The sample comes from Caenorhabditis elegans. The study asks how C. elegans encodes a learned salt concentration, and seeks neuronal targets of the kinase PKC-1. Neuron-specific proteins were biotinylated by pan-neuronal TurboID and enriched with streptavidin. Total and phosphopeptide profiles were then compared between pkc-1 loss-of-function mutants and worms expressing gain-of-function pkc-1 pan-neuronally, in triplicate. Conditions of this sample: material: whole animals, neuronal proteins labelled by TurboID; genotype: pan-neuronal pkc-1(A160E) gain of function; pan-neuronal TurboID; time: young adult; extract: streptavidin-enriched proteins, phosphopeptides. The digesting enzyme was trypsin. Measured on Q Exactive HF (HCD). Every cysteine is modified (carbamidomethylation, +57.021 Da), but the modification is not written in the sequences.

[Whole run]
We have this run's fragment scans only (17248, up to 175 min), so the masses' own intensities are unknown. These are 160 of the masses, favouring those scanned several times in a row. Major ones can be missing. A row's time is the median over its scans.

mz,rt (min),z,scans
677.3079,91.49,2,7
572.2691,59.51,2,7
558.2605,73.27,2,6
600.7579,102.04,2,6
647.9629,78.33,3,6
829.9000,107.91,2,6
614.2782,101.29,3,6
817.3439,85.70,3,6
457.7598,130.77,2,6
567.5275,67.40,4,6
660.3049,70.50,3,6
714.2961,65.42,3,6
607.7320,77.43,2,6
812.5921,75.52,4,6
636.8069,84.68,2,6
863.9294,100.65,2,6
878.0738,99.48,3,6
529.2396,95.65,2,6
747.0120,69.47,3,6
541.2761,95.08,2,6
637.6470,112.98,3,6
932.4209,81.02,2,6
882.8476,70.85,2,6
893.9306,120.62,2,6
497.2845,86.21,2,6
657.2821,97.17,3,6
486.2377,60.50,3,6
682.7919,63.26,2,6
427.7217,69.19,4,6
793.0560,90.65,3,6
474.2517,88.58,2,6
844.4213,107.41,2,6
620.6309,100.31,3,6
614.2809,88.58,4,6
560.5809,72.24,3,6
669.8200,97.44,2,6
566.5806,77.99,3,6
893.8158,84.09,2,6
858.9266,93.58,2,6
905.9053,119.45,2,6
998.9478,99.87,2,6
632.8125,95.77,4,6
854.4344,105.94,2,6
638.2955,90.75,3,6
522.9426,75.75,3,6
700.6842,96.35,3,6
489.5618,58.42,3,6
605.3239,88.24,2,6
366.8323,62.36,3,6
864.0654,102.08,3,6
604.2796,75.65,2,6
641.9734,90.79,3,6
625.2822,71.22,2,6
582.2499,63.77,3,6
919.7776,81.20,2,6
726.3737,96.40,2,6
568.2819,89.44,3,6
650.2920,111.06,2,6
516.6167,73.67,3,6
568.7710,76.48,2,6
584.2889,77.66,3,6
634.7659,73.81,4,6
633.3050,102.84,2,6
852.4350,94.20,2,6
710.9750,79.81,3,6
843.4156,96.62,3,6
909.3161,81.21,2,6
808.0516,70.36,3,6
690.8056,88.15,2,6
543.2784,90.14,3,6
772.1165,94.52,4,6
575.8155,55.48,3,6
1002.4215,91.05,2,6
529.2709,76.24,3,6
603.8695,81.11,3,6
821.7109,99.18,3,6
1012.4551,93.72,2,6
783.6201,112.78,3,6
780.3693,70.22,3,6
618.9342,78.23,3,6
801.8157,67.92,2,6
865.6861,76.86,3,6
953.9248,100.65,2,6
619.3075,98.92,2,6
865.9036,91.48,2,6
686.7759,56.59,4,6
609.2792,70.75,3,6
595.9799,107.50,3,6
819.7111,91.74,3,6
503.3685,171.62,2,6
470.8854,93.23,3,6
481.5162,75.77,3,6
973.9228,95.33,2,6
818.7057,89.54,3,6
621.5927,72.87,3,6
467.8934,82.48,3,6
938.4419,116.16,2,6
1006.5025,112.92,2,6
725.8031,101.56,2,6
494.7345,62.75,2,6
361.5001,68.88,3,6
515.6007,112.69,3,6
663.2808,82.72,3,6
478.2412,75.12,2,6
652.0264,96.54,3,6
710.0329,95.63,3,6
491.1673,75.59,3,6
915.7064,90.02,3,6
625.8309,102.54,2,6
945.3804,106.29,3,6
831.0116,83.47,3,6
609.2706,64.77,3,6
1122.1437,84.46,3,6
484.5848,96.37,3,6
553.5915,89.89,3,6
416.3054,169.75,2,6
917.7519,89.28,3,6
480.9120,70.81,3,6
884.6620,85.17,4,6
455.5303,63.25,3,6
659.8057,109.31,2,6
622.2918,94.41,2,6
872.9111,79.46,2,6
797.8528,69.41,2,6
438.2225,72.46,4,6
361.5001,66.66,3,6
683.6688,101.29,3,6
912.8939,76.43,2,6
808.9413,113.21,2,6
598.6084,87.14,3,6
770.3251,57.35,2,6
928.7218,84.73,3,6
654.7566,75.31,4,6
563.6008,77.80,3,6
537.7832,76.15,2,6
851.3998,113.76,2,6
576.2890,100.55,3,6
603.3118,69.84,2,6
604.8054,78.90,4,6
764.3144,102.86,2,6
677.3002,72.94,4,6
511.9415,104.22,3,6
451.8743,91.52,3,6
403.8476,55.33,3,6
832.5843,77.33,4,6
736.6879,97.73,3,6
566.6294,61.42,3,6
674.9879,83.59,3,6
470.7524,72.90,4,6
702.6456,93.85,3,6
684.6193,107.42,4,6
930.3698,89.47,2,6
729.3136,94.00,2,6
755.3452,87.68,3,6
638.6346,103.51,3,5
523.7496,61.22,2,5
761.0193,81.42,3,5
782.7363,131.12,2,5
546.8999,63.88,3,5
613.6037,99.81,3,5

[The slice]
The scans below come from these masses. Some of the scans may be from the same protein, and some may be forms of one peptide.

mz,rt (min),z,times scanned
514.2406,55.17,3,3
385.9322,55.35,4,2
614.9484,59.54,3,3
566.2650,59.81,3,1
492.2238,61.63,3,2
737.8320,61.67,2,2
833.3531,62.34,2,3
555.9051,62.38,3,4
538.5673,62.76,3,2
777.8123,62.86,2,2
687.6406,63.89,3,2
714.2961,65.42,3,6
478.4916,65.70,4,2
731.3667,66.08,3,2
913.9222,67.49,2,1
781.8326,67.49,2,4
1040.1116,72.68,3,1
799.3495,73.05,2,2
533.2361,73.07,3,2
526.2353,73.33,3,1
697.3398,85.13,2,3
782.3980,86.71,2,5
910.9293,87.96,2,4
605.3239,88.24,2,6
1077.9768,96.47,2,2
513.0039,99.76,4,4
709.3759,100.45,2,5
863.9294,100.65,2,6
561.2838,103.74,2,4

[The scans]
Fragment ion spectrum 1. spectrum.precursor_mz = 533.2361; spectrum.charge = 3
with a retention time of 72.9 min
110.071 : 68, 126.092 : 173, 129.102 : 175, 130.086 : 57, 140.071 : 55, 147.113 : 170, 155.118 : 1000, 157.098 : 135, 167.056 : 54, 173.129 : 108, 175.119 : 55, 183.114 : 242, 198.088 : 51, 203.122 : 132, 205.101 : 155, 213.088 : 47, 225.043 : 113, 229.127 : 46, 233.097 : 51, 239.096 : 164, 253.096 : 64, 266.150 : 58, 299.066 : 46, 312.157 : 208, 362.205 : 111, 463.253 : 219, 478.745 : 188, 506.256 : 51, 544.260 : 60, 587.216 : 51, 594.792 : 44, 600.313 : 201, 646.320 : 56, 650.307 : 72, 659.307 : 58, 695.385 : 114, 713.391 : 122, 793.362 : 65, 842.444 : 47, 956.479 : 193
What each peak is: y(1) 147.113; y(3) 362.205; y(4) 463.253; y(5) 600.313; y(6) 713.391; y(7) 842.444; y(8) 956.479; y(8)(2+) 478.745; y(9)(2+) 544.260; y(10)(2+) 594.792; y(11)(2+) 659.307; y(1)-18 129.102; y(1)-17 130.086; y(6)-18 695.385; y(11)-18(2+) 650.307; b(2)-98 183.114; b(3)-98 312.157; a(2) 253.096; int(TM-28) 205.101; int(TM) 233.097; H immonium 110.071
Sequence: S(ph)IETMNEIHTSQK
Assignment confidence: 99%
From: AIP3 domain-containing protein (C14F11.4, B3WFT8)

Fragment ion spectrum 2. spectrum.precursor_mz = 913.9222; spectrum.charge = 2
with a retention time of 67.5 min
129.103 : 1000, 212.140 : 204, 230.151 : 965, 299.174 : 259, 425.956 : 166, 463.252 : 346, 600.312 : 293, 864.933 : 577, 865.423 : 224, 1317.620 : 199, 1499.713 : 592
What each peak is: y(4) 463.252; y(5) 600.312; y(11) 1317.620; b(2) 230.151; y(1)-18 129.103; y(13)-98 1499.713; b(2)-18 212.140; b(3)-98 299.174; p-98(2+) 864.933
Sequence: TKS(ph)IETMNEIHTSQK
Assignment confidence: 80%
Other possibilities: TKSIET(ph)MNEIHTSQK, probability 10%
The doubt is over which residue is modified.
From: AIP3 domain-containing protein (C14F11.4, B3WFT8)

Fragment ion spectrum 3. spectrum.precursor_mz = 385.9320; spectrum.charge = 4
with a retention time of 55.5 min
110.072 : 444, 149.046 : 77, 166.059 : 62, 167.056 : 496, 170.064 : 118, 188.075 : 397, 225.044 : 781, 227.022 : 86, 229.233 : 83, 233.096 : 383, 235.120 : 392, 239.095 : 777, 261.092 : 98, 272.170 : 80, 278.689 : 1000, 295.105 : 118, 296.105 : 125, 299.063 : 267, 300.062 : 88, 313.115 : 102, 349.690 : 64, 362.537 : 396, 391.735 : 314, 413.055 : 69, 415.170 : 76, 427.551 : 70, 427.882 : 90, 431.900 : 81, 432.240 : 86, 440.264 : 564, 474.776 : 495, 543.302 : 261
What each peak is: y(2) 272.170; y(4)(2+) 278.689; y(6)(2+) 391.735; y(7)(2+) 440.264; y(10)(3+) 427.551; b(2) 261.092; y(8)-98(2+) 474.776; y(9)-98(2+) 543.302; a(2) 233.096; int(PH) 235.120; H immonium 110.072; y(10)(3+) isotope 427.882
Sequence: MEPHS(ph)PPEKRPR
Assignment confidence: 99%
From: MEF2 transcription factor homolog (mef-2, Q9U325)

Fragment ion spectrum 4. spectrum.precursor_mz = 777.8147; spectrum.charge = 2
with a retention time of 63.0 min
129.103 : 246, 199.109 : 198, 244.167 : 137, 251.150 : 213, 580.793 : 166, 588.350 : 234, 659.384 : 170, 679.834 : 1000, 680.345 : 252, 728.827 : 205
What each peak is: y(2) 244.167; y(5) 588.350; y(6) 659.384; b(2) 199.109; y(1)-18 129.103; p-98(2+) 728.827
Sequence: TPS(ph)EAS(ph)YASTRPK
Assignment confidence: 50%
Other possibilities: T(ph)PS(ph)EASYASTRPK, probability 15%; T(ph)PSEAS(ph)YASTRPK, probability 10%
The doubt is over which residue is modified.
From: AIP3 domain-containing protein (C14F11.4, B3WFT8), if the peptide is right

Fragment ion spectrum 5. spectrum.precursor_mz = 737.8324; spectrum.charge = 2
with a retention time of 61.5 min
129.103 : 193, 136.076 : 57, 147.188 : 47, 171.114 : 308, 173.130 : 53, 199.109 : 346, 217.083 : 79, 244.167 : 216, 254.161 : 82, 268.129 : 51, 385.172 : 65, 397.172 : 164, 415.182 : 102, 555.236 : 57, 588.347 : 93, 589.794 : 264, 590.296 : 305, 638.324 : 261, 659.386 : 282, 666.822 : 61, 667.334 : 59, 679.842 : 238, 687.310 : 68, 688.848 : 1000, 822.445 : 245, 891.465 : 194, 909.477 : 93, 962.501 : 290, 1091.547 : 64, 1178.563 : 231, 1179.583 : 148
What each peak is: y(2) 244.167; y(5) 588.347; y(6) 659.386; y(7) 822.445; y(12)(2+) 687.310; b(2) 199.109; b(4) 415.182; y(1)-18 129.103; y(8)-98 891.465; y(9)-98 962.501; y(10)-98 1091.547; y(11)-98(2+) 589.794; y(12)-98(2+) 638.324; b(3)-18 268.129; b(4)-18 397.172; b(6)-98 555.236; a(2) 171.114; p-98(2+) 688.848; int(SE) 217.083; int(RP) 254.161; int(PSEA) 385.172; Y immonium 136.076; y(11)-98(2+) isotope 590.296
Sequence: TPSEAS(ph)YASTRPK
Assignment confidence: 98%
From: AIP3 domain-containing protein (C14F11.4, B3WFT8)

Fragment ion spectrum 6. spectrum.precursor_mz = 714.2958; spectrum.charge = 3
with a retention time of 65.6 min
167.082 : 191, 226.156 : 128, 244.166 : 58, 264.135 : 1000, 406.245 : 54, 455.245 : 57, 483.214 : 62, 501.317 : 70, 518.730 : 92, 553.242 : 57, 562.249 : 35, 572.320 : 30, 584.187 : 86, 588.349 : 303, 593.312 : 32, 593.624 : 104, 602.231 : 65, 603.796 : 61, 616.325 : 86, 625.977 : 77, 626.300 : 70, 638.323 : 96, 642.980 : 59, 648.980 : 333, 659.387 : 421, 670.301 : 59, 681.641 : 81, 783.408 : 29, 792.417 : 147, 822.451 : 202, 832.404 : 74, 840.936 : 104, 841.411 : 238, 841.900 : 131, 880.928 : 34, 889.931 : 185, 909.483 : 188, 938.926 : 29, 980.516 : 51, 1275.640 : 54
Compared with scan 5, the neutral mass is about 666.22 Da heavier. Shared peaks include scan 5's y(2), y(5), y(6) and y(7).
What each peak is: y(2) 244.166; y(4) 501.317; y(5) 588.349; y(6) 659.387; y(7) 822.451; y(8) 909.483; y(8)(2+) 455.245; y(9) 980.516; y(16)(2+) 938.926; y(2)-18 226.156; y(12)-98 1275.640; y(12)-98(2+) 638.323; y(15)-98(2+) 841.411; y(16)-98(2+) 889.931; b(2)-98 167.082; b(3)-98 264.135; b(6)-98 670.301; p-98(3+) 681.641
Sequence: S(ph)PPPKT(ph)PS(ph)EASYASTRPK
Assignment confidence: 95%
From: AIP3 domain-containing protein (C14F11.4, B3WFT8)

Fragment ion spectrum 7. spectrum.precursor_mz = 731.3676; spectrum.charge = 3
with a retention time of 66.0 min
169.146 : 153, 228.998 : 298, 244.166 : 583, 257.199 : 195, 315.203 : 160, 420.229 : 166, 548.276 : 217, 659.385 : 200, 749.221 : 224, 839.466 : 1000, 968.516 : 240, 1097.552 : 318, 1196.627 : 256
What each peak is: y(9) 1097.552; y(10) 1196.627; y(15)(2+) 839.466
Sequence: YGIT(ph)PLLSAVWEGHRDAVK
Assignment confidence: 55%
Other possibilities: Y(ph)GITPLLSAVWEGHRDAVK, probability 5%
The doubt is over which residue is modified.
From: ANK_REP_REGION domain-containing protein (mtpn-1, Q18587), if the peptide is right

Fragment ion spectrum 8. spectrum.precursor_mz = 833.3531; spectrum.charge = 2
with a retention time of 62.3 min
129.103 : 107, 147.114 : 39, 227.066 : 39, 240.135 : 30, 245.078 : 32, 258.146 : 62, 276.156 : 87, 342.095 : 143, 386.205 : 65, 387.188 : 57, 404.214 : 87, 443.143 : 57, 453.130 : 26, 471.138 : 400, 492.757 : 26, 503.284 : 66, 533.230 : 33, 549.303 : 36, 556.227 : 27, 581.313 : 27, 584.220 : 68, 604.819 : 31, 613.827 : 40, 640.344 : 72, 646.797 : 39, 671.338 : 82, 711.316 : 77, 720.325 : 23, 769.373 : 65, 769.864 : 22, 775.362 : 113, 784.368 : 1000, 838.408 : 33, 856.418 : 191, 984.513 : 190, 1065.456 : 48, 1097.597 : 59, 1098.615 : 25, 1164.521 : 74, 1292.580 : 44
What each peak is: y(1) 147.114; y(2) 276.156; y(3) 404.214; y(4) 503.284; y(5) 640.344; y(7) 856.418; y(8) 984.513; y(8)(2+) 492.757; y(9) 1097.597; y(9)(2+) 549.303; y(10)(2+) 613.827; y(11)(2+) 671.338; y(1)-18 129.103; y(2)-18 258.146; y(3)-18 386.205; y(3)-17 387.188; y(7)-18 838.408; y(10)-18(2+) 604.819; b(2)-98 227.066; b(3)-98 342.095; b(4)-98 471.138; b(5)-98 584.220; b(9)-98 1065.456; b(9)-98(2+) 533.230; b(10)-98 1164.521; b(11)-98 1292.580; b(11)-98(2+) 646.797; b(12)-98(2+) 711.316; p-98(2+) 784.368; int(DE) 245.078
Sequence: (ac)-S(ph)DDEIKSEHVQEK
Assignment confidence: 99%
From: TOG domain-containing protein (gcn-1, B3CJ34)

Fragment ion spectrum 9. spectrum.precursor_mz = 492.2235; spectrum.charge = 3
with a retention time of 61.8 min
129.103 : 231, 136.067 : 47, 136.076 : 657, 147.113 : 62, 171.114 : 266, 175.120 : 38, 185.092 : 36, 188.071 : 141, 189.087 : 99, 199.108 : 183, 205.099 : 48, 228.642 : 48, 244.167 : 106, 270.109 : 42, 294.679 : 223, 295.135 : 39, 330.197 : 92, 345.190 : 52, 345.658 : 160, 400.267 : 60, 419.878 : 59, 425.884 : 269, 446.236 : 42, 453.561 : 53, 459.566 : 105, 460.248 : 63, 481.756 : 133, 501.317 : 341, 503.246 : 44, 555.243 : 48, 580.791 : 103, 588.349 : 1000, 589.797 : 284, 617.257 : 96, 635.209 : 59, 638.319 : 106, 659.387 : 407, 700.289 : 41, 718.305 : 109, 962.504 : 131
Same neutral mass as scan 5, in a different charge state and at about the same time. The peaks in common include scan 5's b(2), y(2), y(5) and y(6).
What each peak is: y(1) 147.113; y(2) 244.167; y(3) 400.267; y(4) 501.317; y(5) 588.349; y(5)(2+) 294.679; y(6) 659.387; y(6)(2+) 330.197; b(2) 199.108; y(1)-18 129.103; y(8)-98(2+) 446.236; y(9)-98 962.504; y(9)-98(2+) 481.756; y(11)-98(2+) 589.797; y(12)-98(2+) 638.319; b(6)-98 555.243; b(6)-18 635.209; b(7)-98 718.305; a(2) 171.114; p-98(3+) 459.566; int(PS) 185.092; int(ST) 189.087; int(STR) 345.190; Y immonium 136.076
Sequence: TPSEAS(ph)YASTRPK
Assignment confidence: 99%
From: AIP3 domain-containing protein (C14F11.4, B3WFT8)

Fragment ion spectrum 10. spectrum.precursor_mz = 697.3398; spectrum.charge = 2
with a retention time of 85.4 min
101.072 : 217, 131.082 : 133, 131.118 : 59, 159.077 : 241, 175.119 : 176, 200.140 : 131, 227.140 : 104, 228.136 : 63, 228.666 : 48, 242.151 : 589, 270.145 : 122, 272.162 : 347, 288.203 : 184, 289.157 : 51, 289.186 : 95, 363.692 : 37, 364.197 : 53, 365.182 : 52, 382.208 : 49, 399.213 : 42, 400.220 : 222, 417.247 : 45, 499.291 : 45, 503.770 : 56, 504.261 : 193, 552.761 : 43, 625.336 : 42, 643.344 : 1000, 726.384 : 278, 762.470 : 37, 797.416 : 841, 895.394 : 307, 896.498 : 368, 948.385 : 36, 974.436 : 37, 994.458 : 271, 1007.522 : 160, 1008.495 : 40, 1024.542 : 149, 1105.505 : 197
What each peak is: y(1) 175.119; y(2) 288.203; y(3) 417.247; y(5) 643.344; y(7) 895.394; y(8) 994.458; b(2) 159.077; b(3) 272.162; b(4) 400.220; b(5) 499.291; y(5)-18 625.336; y(6)-98 726.384; y(6)-98(2+) 363.692; y(7)-98 797.416; y(7)-98(2+) 399.213; y(9)-98 1024.542; y(9)-17 1105.505; y(9)-18(2+) 552.761; b(4)-18 382.208; b(10)-98 1008.495; a(2) 131.082; int(QV-28) 200.140; int(QV) 228.136; int(IQ) 242.151; Q immonium 101.072
Sequence: SAIQVAT(ph)PEEIR
Assignment confidence: 99%
From: Transmembrane channel-like protein 1 (tmc-1, D3KZG3)

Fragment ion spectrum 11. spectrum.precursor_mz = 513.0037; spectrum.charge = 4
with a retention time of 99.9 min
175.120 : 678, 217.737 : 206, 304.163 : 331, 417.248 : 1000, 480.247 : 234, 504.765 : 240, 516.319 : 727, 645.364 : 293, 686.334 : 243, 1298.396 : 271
What each peak is: y(1) 175.120; y(2) 304.163; y(3) 417.248; y(4) 516.319; y(5) 645.364
Sequence: NAS(ph)PKPPRS(ph)PVLEVLER
Assignment confidence: 80%
Other possibilities: QKT(ph)LEHTMAERQVLER, probability 10%
More than one peptide fits the precursor and some of the fragments.
From: AIP3 domain-containing protein (C14F11.4, B3WFT8), if the peptide is right

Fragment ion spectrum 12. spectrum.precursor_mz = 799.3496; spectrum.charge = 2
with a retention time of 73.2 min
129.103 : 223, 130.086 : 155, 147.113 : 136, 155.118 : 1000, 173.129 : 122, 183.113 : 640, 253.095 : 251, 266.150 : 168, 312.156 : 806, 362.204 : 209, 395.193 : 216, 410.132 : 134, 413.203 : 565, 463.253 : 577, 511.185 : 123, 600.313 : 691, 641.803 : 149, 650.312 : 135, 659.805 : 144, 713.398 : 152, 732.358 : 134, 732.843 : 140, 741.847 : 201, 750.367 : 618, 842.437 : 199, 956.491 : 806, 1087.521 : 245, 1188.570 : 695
The same neutral mass as scan 1, at another charge and at about the same time. The peaks in common include that scan's y(1), y(3), y(4), y(5), y(6), y(7) and y(8).
What each peak is: y(1) 147.113; y(3) 362.204; y(4) 463.253; y(5) 600.313; y(6) 713.398; y(7) 842.437; y(8) 956.491; y(9) 1087.521; y(10) 1188.570; b(3) 410.132; b(4) 511.185; y(1)-18 129.103; y(1)-17 130.086; y(11)-18(2+) 650.312; b(2)-98 183.113; b(3)-98 312.156; b(4)-98 413.203; a(2) 253.095; p-98(2+) 750.367
Sequence: S(ph)IETMNEIHTSQK
Assignment confidence: 99%
From: AIP3 domain-containing protein (C14F11.4, B3WFT8)

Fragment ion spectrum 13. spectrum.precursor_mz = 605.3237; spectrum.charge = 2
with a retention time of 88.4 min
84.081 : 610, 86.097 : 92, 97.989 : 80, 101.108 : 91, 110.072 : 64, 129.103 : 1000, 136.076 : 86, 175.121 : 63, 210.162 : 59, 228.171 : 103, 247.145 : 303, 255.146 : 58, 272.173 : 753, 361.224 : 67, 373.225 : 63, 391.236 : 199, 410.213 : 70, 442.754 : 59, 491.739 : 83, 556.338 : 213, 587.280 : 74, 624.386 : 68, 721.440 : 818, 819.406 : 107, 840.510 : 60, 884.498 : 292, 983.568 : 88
What each peak is: y(1) 175.121; y(2) 272.173; y(7) 819.406; y(7)(2+) 410.213; y(8)(2+) 491.739; b(2) 228.171; b(3) 391.236; y(2)-17 255.146; y(6)-98 624.386; y(7)-98 721.440; y(7)-98(2+) 361.224; y(8)-98 884.498; y(8)-98(2+) 442.754; y(9)-98 983.568; b(2)-18 210.162; b(3)-18 373.225; b(8)-98 840.510; a(1) 101.108; p-98(2+) 556.338; K-17 immonium 84.081; L/I immonium 86.097; Y immonium 136.076
Sequence: KVYPGLLS(ph)PR
Assignment confidence: 99%
From: CID domain-containing protein (cids-2, A5Z2V1)

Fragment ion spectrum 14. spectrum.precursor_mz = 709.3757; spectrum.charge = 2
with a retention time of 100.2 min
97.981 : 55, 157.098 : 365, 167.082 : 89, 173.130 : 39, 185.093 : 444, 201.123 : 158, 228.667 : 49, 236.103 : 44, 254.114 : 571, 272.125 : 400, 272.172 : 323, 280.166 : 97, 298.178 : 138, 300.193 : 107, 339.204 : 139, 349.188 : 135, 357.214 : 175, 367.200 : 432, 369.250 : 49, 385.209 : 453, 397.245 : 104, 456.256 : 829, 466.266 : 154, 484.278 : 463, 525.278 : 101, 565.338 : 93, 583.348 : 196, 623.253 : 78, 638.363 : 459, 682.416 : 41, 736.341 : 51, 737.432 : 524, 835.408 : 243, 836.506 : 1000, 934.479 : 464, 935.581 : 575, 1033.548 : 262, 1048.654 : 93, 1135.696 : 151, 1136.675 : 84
What each peak is: y(2) 272.172; y(4) 456.256; y(5) 623.253; y(6) 736.341; y(7) 835.408; y(8) 934.479; y(9) 1033.548; b(2) 185.093; b(3) 272.125; b(4) 385.209; b(5) 484.278; b(6) 583.348; b(7) 682.416; y(5)-98 525.278; y(6)-98 638.363; y(7)-98 737.432; y(8)-98 836.506; y(10)-98 1048.654; y(11)-98 1135.696; b(2)-18 167.082; b(3)-18 254.114; b(4)-18 367.200; b(5)-18 466.266; b(6)-18 565.338; a(2) 157.098; a(4) 357.214; int(SL-28) 173.130; int(SL) 201.123; int(PSL-18) 280.166; int(PSL) 298.178; int(SLV) 300.193; int(PSLV) 397.245
Sequence: SPSLVVVIS(ph)PSPR
Assignment confidence: 98%
From: SPerm CHromatin enriched (spch-1, Q17626)

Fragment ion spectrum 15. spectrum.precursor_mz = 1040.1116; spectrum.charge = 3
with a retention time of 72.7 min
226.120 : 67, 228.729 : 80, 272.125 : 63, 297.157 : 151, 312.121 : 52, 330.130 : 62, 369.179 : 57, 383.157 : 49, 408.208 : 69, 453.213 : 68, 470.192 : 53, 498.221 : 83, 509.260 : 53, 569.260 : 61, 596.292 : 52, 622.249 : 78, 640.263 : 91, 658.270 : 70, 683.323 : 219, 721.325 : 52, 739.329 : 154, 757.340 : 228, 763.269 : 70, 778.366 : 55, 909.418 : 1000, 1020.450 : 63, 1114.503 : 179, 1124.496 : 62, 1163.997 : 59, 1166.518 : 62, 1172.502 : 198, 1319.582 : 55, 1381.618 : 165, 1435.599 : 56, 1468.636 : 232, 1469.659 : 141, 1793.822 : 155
What each peak is: y(4) 408.208; y(5) 509.260; y(6) 596.292; y(7) 683.323; y(9) 909.418; y(11) 1166.518; y(13) 1381.618; y(14) 1468.636; y(17) 1793.822; y(22)(2+) 1172.502; b(3) 330.130; y(10)-17 1020.450; y(22)-17(2+) 1163.997; b(3)-18 312.121; b(4)-18 383.157; b(5)-18 470.192; b(7)-18 658.270; b(8)-18 757.340; int(PQ) 226.120; int(AEA) 272.125; int(PQA) 297.157
Sequence: EAEASTSVPQASS(ph)PDISSQEQPESSTSSSK
Assignment confidence: 65%
Other possibilities: EAEASTSVPQAS(ph)SPDISSQEQPESSTSSSK, probability 20%
The doubt is over which residue is modified.
From: Chromo domain-containing protein (cec-10, Q9N4L7)

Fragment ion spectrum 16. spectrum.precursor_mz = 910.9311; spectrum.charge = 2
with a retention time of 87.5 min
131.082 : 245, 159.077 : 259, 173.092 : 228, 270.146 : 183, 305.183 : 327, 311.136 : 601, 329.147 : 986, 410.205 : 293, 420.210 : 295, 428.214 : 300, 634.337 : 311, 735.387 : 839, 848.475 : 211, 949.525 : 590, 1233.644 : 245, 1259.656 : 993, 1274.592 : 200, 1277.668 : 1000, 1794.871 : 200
What each peak is: y(3) 305.183; y(4) 420.210; y(6) 634.337; y(7) 735.387; y(8) 848.475; y(9) 949.525; y(12) 1274.592; b(2) 159.077; y(13)-98 1277.668; b(4)-18 329.147; b(5)-18 428.214; a(2) 131.082; int(AT) 173.092
Sequence: SASTVTS(ph)SATITTLDSAK
Assignment confidence: 75%
Other possibilities: SASTVTSS(ph)ATITTLDSAK, probability 20%
The doubt is over which residue is modified.
From: AIP3 domain-containing protein (C14F11.4, B3WFT8)

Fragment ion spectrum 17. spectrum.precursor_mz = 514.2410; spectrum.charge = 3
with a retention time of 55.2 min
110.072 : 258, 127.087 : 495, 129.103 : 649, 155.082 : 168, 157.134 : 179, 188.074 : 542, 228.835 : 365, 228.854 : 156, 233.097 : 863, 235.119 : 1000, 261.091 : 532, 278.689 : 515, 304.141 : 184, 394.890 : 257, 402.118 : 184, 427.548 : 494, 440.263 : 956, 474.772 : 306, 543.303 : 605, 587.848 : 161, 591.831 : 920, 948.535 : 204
Same neutral mass as scan 3, at another charge and at about the same time. The peaks in common include that scan's b(2), y(4)(2+), y(7)(2+) and y(10)(3+).
What each peak is: y(4)(2+) 278.689; y(7)(2+) 440.263; y(10)(3+) 427.548; b(2) 261.091; y(8)-98 948.535; y(8)-98(2+) 474.772; y(9)-98(2+) 543.303; y(10)-98(2+) 591.831; a(2) 233.097; int(PH) 235.119; int(PHS(ph)) 402.118; H immonium 110.072
Sequence: MEPHS(ph)PPEKRPR
Assignment confidence: 90%
From: MEF2 transcription factor homolog (mef-2, Q9U325)

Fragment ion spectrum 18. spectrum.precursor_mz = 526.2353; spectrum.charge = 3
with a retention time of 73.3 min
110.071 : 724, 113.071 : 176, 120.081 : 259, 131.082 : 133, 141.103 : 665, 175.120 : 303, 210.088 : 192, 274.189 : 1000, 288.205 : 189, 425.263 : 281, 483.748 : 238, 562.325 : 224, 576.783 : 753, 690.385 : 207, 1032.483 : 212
What each peak is: y(1) 175.120; y(2) 288.205; y(3) 425.263; y(4) 562.325; y(5) 690.385; y(7)(2+) 483.748; y(9)(2+) 576.783; H immonium 110.071; F immonium 120.081
Sequence: AS(ph)SVADFEQHHIR
Assignment confidence: 55%
Other possibilities: ASS(ph)VADFEQHHIR, probability 45%
The doubt is over which residue is modified.
From: Major facilitator superfamily (MFS) profile domain-containing protein (mfsc-1, D1MN75)

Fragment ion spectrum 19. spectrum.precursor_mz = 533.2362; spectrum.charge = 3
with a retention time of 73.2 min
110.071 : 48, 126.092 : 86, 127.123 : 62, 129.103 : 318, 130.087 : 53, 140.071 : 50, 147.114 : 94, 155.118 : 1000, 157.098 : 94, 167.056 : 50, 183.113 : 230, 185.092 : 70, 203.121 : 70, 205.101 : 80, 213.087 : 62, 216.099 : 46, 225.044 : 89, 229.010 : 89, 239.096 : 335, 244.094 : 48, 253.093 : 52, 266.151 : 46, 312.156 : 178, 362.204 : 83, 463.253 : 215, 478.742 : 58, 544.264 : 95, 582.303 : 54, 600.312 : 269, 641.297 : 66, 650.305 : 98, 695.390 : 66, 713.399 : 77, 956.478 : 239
Same precursor as scan 1 and at about the same time. Shared peaks include that scan's y(1), y(3), y(4), y(5), y(6), y(8), y(8)(2+) and y(9)(2+).
What each peak is: y(1) 147.114; y(3) 362.204; y(4) 463.253; y(5) 600.312; y(6) 713.399; y(8) 956.478; y(8)(2+) 478.742; y(9)(2+) 544.264; y(1)-18 129.103; y(1)-17 130.087; y(5)-18 582.303; y(6)-18 695.390; y(11)-18(2+) 650.305; b(2)-98 183.113; b(3)-98 312.156; a(2) 253.093; int(SQ) 216.099; int(NE) 244.094; H immonium 110.071
Sequence: S(ph)IETMNEIHTSQK
Assignment confidence: 95%
From: AIP3 domain-containing protein (C14F11.4, B3WFT8)

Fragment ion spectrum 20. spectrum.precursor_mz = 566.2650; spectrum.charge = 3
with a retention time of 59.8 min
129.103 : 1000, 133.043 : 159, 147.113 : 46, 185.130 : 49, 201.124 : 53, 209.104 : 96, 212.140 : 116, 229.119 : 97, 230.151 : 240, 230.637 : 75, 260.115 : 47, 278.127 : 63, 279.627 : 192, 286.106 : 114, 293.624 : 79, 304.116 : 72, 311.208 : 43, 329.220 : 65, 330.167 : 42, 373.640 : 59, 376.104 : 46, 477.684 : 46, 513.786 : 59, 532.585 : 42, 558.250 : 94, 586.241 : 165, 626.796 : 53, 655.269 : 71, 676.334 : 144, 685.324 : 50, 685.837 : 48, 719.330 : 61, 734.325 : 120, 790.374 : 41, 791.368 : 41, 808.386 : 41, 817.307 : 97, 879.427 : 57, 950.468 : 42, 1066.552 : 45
What each peak is: y(7) 817.307; y(8)(2+) 477.684; y(13)(2+) 734.325; y(14)(3+) 532.585; b(2) 230.151; b(3) 329.220; b(10) 1066.552; y(3)-98 304.116; y(7)-98 719.330; b(2)-18 212.140; b(3)-18 311.208; int(VET) 330.167
Sequence: TKVETLAHGETKSS(ph)E
Assignment confidence: 45%
Other possibilities: TKVETLAHGETKS(ph)SE, probability 35%; TKVETLAHGET(ph)KSSE, probability 10%
The doubt is over which residue is modified.
From: PapD_N domain-containing protein (B0273.1, O44170)

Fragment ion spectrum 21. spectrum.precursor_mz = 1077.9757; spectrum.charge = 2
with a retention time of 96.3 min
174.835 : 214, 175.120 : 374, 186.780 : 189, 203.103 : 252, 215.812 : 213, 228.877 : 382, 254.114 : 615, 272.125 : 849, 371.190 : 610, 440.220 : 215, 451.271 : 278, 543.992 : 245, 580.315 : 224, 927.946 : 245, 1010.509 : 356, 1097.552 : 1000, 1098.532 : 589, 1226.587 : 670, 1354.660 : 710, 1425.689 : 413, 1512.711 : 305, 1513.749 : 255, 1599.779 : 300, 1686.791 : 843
What each peak is: y(1) 175.120; y(3) 451.271; y(4) 580.315; y(8) 1010.509; y(9) 1097.552; y(10) 1226.587; y(11) 1354.660; y(12) 1425.689; y(13) 1512.711; y(14) 1599.779; y(15) 1686.791; b(2) 203.103; y(17)-98(2+) 927.946; b(3)-98 272.125; b(4)-98 371.190
Sequence: TTS(ph)VSSSAQESSTEIEYLR
Assignment confidence: 95%
From: Dynactin subunit 1 (dnc-1, E2JKZ0)

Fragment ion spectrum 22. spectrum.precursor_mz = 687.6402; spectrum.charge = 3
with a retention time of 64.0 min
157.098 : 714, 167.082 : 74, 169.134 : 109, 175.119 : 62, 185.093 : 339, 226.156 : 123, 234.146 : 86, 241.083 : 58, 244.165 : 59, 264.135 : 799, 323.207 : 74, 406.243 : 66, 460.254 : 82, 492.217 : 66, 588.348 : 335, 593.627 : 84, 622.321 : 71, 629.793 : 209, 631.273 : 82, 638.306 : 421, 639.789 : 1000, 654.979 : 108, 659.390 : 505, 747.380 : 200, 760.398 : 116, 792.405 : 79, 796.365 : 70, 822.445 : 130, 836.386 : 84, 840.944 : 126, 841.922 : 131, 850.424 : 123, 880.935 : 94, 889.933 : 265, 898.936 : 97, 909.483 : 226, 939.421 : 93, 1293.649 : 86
Relative to scan 6, the neutral mass is about 79.97 Da lighter. The peaks in common include that scan's y(2), y(5), y(6), y(7) and y(8). Moved by the same mass, divided by the ion's charge: that scan's y(16)(2+) to 898.936.
What each peak is: y(2) 244.165; y(5) 588.348; y(6) 659.390; y(7) 822.445; y(8) 909.483; y(12) 1293.649; y(16)(2+) 898.936; y(2)-18 226.156; y(16)-18(2+) 889.933; b(2)-98 167.082; b(3)-98 264.135; b(9)-98(2+) 492.217; p-98(3+) 654.979; int(PPK) 323.207
Sequence: S(ph)PPPKT(ph)PSEASYASTRPK
Assignment confidence: 75%
Other possibilities: SPPPKT(ph)PS(ph)EASYASTRPK, probability 15%
The doubt is over which residue is modified.
From: AIP3 domain-containing protein (C14F11.4, B3WFT8)

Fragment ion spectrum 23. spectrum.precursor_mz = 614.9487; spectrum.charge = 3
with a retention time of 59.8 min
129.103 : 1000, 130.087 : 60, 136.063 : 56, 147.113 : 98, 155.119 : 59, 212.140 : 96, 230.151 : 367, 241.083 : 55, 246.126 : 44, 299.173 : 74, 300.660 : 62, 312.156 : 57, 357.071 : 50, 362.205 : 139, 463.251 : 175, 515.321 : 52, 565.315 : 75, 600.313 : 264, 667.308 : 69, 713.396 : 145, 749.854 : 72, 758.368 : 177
Compared with scan 19, the neutral mass is about 245.14 Da heavier. Recurring here: scan 19's y(1), y(3), y(4), y(5) and y(6).
What each peak is: y(1) 147.113; y(3) 362.205; y(4) 463.251; y(5) 600.313; y(5)(2+) 300.660; y(6) 713.396; y(11)(2+) 667.308; b(2) 230.151; y(1)-18 129.103; y(1)-17 130.087; y(13)-98(2+) 758.368; b(2)-18 212.140; b(3)-98 299.173
Sequence: TKS(ph)IETM(ox)NEIHTSQK
Assignment confidence: 80%
Other possibilities: TKSIET(ph)M(ox)NEIHTSQK, probability 15%
The doubt is over which residue is modified.
From: AIP3 domain-containing protein (C14F11.4, B3WFT8)

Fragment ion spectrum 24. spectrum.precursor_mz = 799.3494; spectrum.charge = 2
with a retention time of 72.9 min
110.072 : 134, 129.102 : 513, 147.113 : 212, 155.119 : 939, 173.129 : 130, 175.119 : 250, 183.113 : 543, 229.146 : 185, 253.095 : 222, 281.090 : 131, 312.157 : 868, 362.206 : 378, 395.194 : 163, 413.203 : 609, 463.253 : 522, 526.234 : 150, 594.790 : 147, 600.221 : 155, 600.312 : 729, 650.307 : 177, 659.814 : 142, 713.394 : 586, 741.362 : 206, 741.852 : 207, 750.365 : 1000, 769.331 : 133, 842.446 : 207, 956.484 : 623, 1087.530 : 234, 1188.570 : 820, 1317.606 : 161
Same precursor as scan 12 and at about the same time. Recurring here: scan 12's y(3), y(4), y(5), y(6), y(7), y(8), y(9) and y(10).
What each peak is: y(1) 147.113; y(3) 362.206; y(4) 463.253; y(5) 600.312; y(6) 713.394; y(7) 842.446; y(8) 956.484; y(9) 1087.530; y(10) 1188.570; y(10)(2+) 594.790; y(11) 1317.606; b(2) 281.090; y(1)-18 129.102; y(11)-18(2+) 650.307; b(2)-98 183.113; b(3)-98 312.157; b(4)-98 413.203; a(2) 253.095; p-98(2+) 750.365; H immonium 110.072
Sequence: S(ph)IETMNEIHTSQK
Assignment confidence: 99%
From: AIP3 domain-containing protein (C14F11.4, B3WFT8)

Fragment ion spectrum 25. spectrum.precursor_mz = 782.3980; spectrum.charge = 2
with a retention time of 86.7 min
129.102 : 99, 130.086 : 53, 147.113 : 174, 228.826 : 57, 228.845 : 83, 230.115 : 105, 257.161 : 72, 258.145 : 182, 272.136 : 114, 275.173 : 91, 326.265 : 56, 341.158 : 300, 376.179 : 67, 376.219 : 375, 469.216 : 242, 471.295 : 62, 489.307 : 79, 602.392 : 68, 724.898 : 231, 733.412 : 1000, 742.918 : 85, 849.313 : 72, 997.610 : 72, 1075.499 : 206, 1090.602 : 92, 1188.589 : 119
What each peak is: y(1) 147.113; y(2) 275.173; y(3) 376.219; y(4) 489.307; y(5) 602.392; y(9) 997.610; b(2) 272.136; b(9) 1075.499; b(10) 1188.589; y(1)-18 129.102; y(1)-17 130.086; y(2)-18 257.161; y(2)-17 258.145; y(4)-18 471.295; b(3)-98 341.158; b(4)-98 469.216; b(7)-98(2+) 376.179; b(10)-98 1090.602; p-98(2+) 733.412; int(TQ) 230.115
Sequence: RDS(ph)QPANILLTQK
Assignment confidence: 99%
From: AIP3 domain-containing protein (C14F11.4, B3WFT8)

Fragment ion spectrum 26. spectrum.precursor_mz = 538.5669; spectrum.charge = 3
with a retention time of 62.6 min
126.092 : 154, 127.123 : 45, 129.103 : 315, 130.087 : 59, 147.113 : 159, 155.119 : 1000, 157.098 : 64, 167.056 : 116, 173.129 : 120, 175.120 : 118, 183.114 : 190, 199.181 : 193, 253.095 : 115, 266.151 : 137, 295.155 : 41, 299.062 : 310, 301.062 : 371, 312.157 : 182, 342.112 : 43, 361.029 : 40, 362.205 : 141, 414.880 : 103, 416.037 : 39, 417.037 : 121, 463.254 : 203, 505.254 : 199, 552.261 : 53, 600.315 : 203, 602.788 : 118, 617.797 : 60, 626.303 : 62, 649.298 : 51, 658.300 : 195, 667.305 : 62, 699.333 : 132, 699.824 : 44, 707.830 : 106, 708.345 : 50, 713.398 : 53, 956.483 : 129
Against scan 19, the neutral mass is about 15.99 Da heavier. The peaks in common include scan 19's y(1), y(3), y(4), y(5), y(6) and y(8). Moved by the same mass, divided by the ion's charge: scan 19's y(9)(2+) to 552.261.
What each peak is: y(1) 147.113; y(3) 362.205; y(4) 463.254; y(5) 600.315; y(6) 713.398; y(8) 956.483; y(9)(2+) 552.261; y(10)(2+) 602.788; y(11)(2+) 667.305; y(1)-18 129.103; y(1)-17 130.087; y(11)-18(2+) 658.300; b(2)-98 183.114; b(3)-98 312.157; a(2) 253.095
Sequence: S(ph)IETM(ox)NEIHTSQK
Assignment confidence: 99%
From: AIP3 domain-containing protein (C14F11.4, B3WFT8)

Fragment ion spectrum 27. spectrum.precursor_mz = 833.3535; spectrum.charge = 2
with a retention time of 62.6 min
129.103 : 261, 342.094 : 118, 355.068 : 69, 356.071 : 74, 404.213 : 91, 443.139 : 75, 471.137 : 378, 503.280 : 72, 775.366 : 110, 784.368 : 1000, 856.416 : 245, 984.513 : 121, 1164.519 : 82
The same precursor as scan 8 and at about the same time. Shared peaks include that scan's y(3), y(4), y(7) and y(8).
What each peak is: y(3) 404.213; y(4) 503.280; y(7) 856.416; y(8) 984.513; y(1)-18 129.103; b(3)-98 342.094; b(4)-98 471.137; b(10)-98 1164.519; p-98(2+) 784.368
Sequence: (ac)-S(ph)DDEIKSEHVQEK
Assignment confidence: 99%
From: TOG domain-containing protein (gcn-1, B3CJ34)

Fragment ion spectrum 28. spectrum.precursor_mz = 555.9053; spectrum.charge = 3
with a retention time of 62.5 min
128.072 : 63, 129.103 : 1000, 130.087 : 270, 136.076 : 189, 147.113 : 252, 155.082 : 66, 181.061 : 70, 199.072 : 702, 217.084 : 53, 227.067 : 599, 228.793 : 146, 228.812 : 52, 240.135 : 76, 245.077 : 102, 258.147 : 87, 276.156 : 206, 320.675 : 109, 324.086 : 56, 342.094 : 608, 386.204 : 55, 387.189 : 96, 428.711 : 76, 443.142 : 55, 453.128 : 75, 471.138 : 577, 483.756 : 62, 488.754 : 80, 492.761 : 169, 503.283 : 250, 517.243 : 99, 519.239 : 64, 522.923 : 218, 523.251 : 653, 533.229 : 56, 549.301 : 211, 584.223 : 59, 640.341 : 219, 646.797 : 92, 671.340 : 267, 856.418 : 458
Same neutral mass as scan 8, in a different charge state and at about the same time. Shared peaks include that scan's y(1), y(2), y(4), y(5), y(7), y(8)(2+), y(9)(2+) and y(11)(2+).
What each peak is: y(1) 147.113; y(2) 276.156; y(4) 503.283; y(5) 640.341; y(5)(2+) 320.675; y(7) 856.418; y(7)(2+) 428.711; y(8)(2+) 492.761; y(9)(2+) 549.301; y(11)(2+) 671.340; y(1)-18 129.103; y(1)-17 130.087; y(2)-18 258.147; y(3)-18 386.204; y(3)-17 387.189; y(8)-18(2+) 483.756; b(2)-98 227.067; b(3)-98 342.094; b(4)-98 471.138; b(5)-98 584.223; b(9)-98(2+) 533.229; b(11)-98(2+) 646.797; p-98(3+) 523.251; int(SE-18) 199.072; int(SE) 217.084; int(DE) 245.077
Sequence: (ac)-S(ph)DDEIKSEHVQEK
Assignment confidence: 99%
From: TOG domain-containing protein (gcn-1, B3CJ34)

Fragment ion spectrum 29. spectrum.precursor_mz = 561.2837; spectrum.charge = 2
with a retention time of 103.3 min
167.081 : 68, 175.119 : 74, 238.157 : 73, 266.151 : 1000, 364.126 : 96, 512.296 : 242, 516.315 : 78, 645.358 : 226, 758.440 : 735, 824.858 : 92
What each peak is: y(1) 175.119; y(4) 516.315; y(5) 645.358; y(6) 758.440; b(3) 364.126; b(2)-98 167.081; b(3)-98 266.151; p-98(2+) 512.296
Sequence: S(ph)PVLEVLER
Assignment confidence: 99%
From: AIP3 domain-containing protein (C14F11.4, B3WFT8)

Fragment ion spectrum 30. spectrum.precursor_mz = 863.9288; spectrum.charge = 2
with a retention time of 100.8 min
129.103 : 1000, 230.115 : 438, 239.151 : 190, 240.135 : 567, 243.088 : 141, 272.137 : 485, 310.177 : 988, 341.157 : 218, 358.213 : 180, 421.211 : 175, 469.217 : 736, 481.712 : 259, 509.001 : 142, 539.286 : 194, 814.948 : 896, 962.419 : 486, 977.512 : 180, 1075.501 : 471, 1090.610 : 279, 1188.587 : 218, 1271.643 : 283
Compared with scan 25, this peptide measures about 163.06 Da heavier. Recurring here: scan 25's b(2), b(9) and b(10). Moved by the same mass: scan 25's y(1) to 310.177 (y(2) here), y(3) to 539.286 (y(4) here).
What each peak is: y(2) 310.177; y(4) 539.286; b(2) 272.137; b(8) 962.419; b(8)(2+) 481.712; b(9) 1075.501; b(10) 1188.587; y(3)-17 421.211; b(3)-98 341.157; b(4)-98 469.217; b(10)-98 1090.610; p-98(2+) 814.948; int(TQ) 230.115; int(TQK) 358.213
Sequence: RDS(ph)QPANILLTQKY
Assignment confidence: 99%
From: AIP3 domain-containing protein (C14F11.4, B3WFT8)

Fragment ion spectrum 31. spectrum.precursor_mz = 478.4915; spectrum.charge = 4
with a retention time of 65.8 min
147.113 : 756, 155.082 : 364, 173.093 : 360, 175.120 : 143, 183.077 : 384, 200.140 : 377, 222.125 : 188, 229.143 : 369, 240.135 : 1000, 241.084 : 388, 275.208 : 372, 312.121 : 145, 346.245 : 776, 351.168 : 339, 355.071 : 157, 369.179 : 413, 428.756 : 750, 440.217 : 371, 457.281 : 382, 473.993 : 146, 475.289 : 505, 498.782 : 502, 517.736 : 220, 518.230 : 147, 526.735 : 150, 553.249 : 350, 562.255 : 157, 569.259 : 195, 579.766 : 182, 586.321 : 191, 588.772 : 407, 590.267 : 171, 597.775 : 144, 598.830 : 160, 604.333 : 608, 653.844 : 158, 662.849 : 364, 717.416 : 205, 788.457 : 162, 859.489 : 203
What each peak is: y(1) 147.113; y(2) 275.208; y(3) 346.245; y(4) 475.289; y(5) 604.333; y(6) 717.416; y(7) 788.457; y(8) 859.489; y(9)(2+) 498.782; y(12)(2+) 662.849; b(9)(2+) 526.735; b(10)(2+) 562.255; b(11)(2+) 597.775; y(4)-18 457.281; y(4)-18(2+) 229.143; y(5)-18 586.321; y(12)-18(2+) 653.844; b(2)-18 240.135; b(3)-18 369.179; b(4)-18 440.217; b(5)-18 569.259; b(9)-18(2+) 517.736; b(9)-17(2+) 518.230; b(10)-18(2+) 553.249; b(11)-18(2+) 588.772; p-18(4+) 473.993; int(AK) 200.140
Sequence: EKEAEEAQHAALEEAKK
Assignment confidence: 99%
From: Asparagine--tRNA ligase, cytoplasmic (nars-1, Q19722)

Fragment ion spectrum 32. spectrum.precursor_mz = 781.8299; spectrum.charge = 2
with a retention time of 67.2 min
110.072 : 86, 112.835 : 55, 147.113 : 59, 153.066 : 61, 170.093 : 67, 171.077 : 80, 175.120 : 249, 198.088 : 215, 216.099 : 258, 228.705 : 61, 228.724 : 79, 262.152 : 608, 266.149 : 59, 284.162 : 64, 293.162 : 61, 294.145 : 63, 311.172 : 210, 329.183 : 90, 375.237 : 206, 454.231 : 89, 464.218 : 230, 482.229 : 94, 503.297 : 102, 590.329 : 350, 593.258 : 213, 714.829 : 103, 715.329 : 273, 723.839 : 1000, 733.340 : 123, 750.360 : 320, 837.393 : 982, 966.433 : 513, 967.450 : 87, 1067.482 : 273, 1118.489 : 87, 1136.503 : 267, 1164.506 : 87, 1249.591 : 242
What each peak is: y(1) 175.120; y(2) 262.152; y(3) 375.237; y(4) 503.297; y(5) 590.329; y(6) 750.360; y(7) 837.393; y(8) 966.433; y(9) 1067.482; b(2) 216.099; b(3) 329.183; y(10)-98 1136.503; y(11)-98 1249.591; b(2)-18 198.088; b(3)-18 311.172; b(7)-98 715.329
Sequence: QSIS(ph)TESCSQISR
Assignment confidence: 98%
From: Transmembrane channel-like protein 1 (tmc-1, D3KZG3)

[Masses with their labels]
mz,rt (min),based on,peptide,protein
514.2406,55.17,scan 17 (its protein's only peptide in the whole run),MEPHS(ph)PPEKRPR,mef-2 (rests on one peptide)
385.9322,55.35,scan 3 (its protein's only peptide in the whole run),MEPHS(ph)PPEKRPR,mef-2 (rests on one peptide)
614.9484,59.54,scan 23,TKS(ph)IETM(ox)NEIHTSQK (site uncertain),C14F11.4
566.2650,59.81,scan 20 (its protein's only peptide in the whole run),TKVETLAHGETKSS(ph)E (site uncertain),PapD_N domain-containing protein (O44170) (rests on one peptide)
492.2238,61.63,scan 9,TPSEAS(ph)YASTRPK,C14F11.4
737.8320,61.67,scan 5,TPSEAS(ph)YASTRPK,C14F11.4
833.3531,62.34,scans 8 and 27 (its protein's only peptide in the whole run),(ac)-S(ph)DDEIKSEHVQEK,gcn-1 (rests on one peptide)
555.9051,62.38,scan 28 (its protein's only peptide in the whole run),(ac)-S(ph)DDEIKSEHVQEK,gcn-1 (rests on one peptide)
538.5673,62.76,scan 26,S(ph)IETM(ox)NEIHTSQK,C14F11.4
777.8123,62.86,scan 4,TPS(ph)EAS(ph)YASTRPK (uncertain),"C14F11.4, if the peptide is right"
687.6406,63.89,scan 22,S(ph)PPPKT(ph)PSEASYASTRPK (site uncertain),C14F11.4
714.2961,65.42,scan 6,S(ph)PPPKT(ph)PS(ph)EASYASTRPK,C14F11.4
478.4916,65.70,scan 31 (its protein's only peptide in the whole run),EKEAEEAQHAALEEAKK,nars-1 (rests on one peptide)
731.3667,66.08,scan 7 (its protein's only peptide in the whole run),YGIT(ph)PLLSAVWEGHRDAVK (uncertain),"mtpn-1, if the peptide is right (rests on one peptide)"
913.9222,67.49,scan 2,TKS(ph)IETMNEIHTSQK (site uncertain),C14F11.4
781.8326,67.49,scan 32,QSIS(ph)TESCSQISR,tmc-1
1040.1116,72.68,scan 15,EAEASTSVPQASS(ph)PDISSQEQPESSTSSSK (site uncertain),cec-10
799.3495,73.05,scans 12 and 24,S(ph)IETMNEIHTSQK,C14F11.4
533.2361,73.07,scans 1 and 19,S(ph)IETMNEIHTSQK,C14F11.4
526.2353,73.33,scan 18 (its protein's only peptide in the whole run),AS(ph)SVADFEQHHIR (site uncertain),mfsc-1 (rests on one peptide)
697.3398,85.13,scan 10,SAIQVAT(ph)PEEIR,tmc-1
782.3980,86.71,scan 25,RDS(ph)QPANILLTQK,C14F11.4
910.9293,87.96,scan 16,SASTVTS(ph)SATITTLDSAK (site uncertain),C14F11.4
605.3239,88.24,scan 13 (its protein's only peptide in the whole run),KVYPGLLS(ph)PR,cids-2 (rests on one peptide)
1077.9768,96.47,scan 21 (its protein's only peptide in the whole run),TTS(ph)VSSSAQESSTEIEYLR,dnc-1 (rests on one peptide)
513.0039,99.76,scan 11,NAS(ph)PKPPRS(ph)PVLEVLER (uncertain),"C14F11.4, if the peptide is right"
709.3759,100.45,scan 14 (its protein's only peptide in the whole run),SPSLVVVIS(ph)PSPR,spch-1 (rests on one peptide)
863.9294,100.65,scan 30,RDS(ph)QPANILLTQKY,C14F11.4
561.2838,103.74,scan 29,S(ph)PVLEVLER,C14F11.4

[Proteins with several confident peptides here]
- Scans 1, 2, 5, 6, 9, 12, 16, 19, 22, 23, 24, 25, 26, 29 and 30: 8 peptides of AIP3 domain-containing protein (C14F11.4, B3WFT8). These scans cover residues 266-283, 292-309, 324-347 and 371-384 of its 384 residues. Scans 4 and 11 may belong here too.
- Scans 10 and 32: 2 peptides of Transmembrane channel-like protein 1 (tmc-1, D3KZG3). These scans cover residues 1028-1052 of its 1285 residues.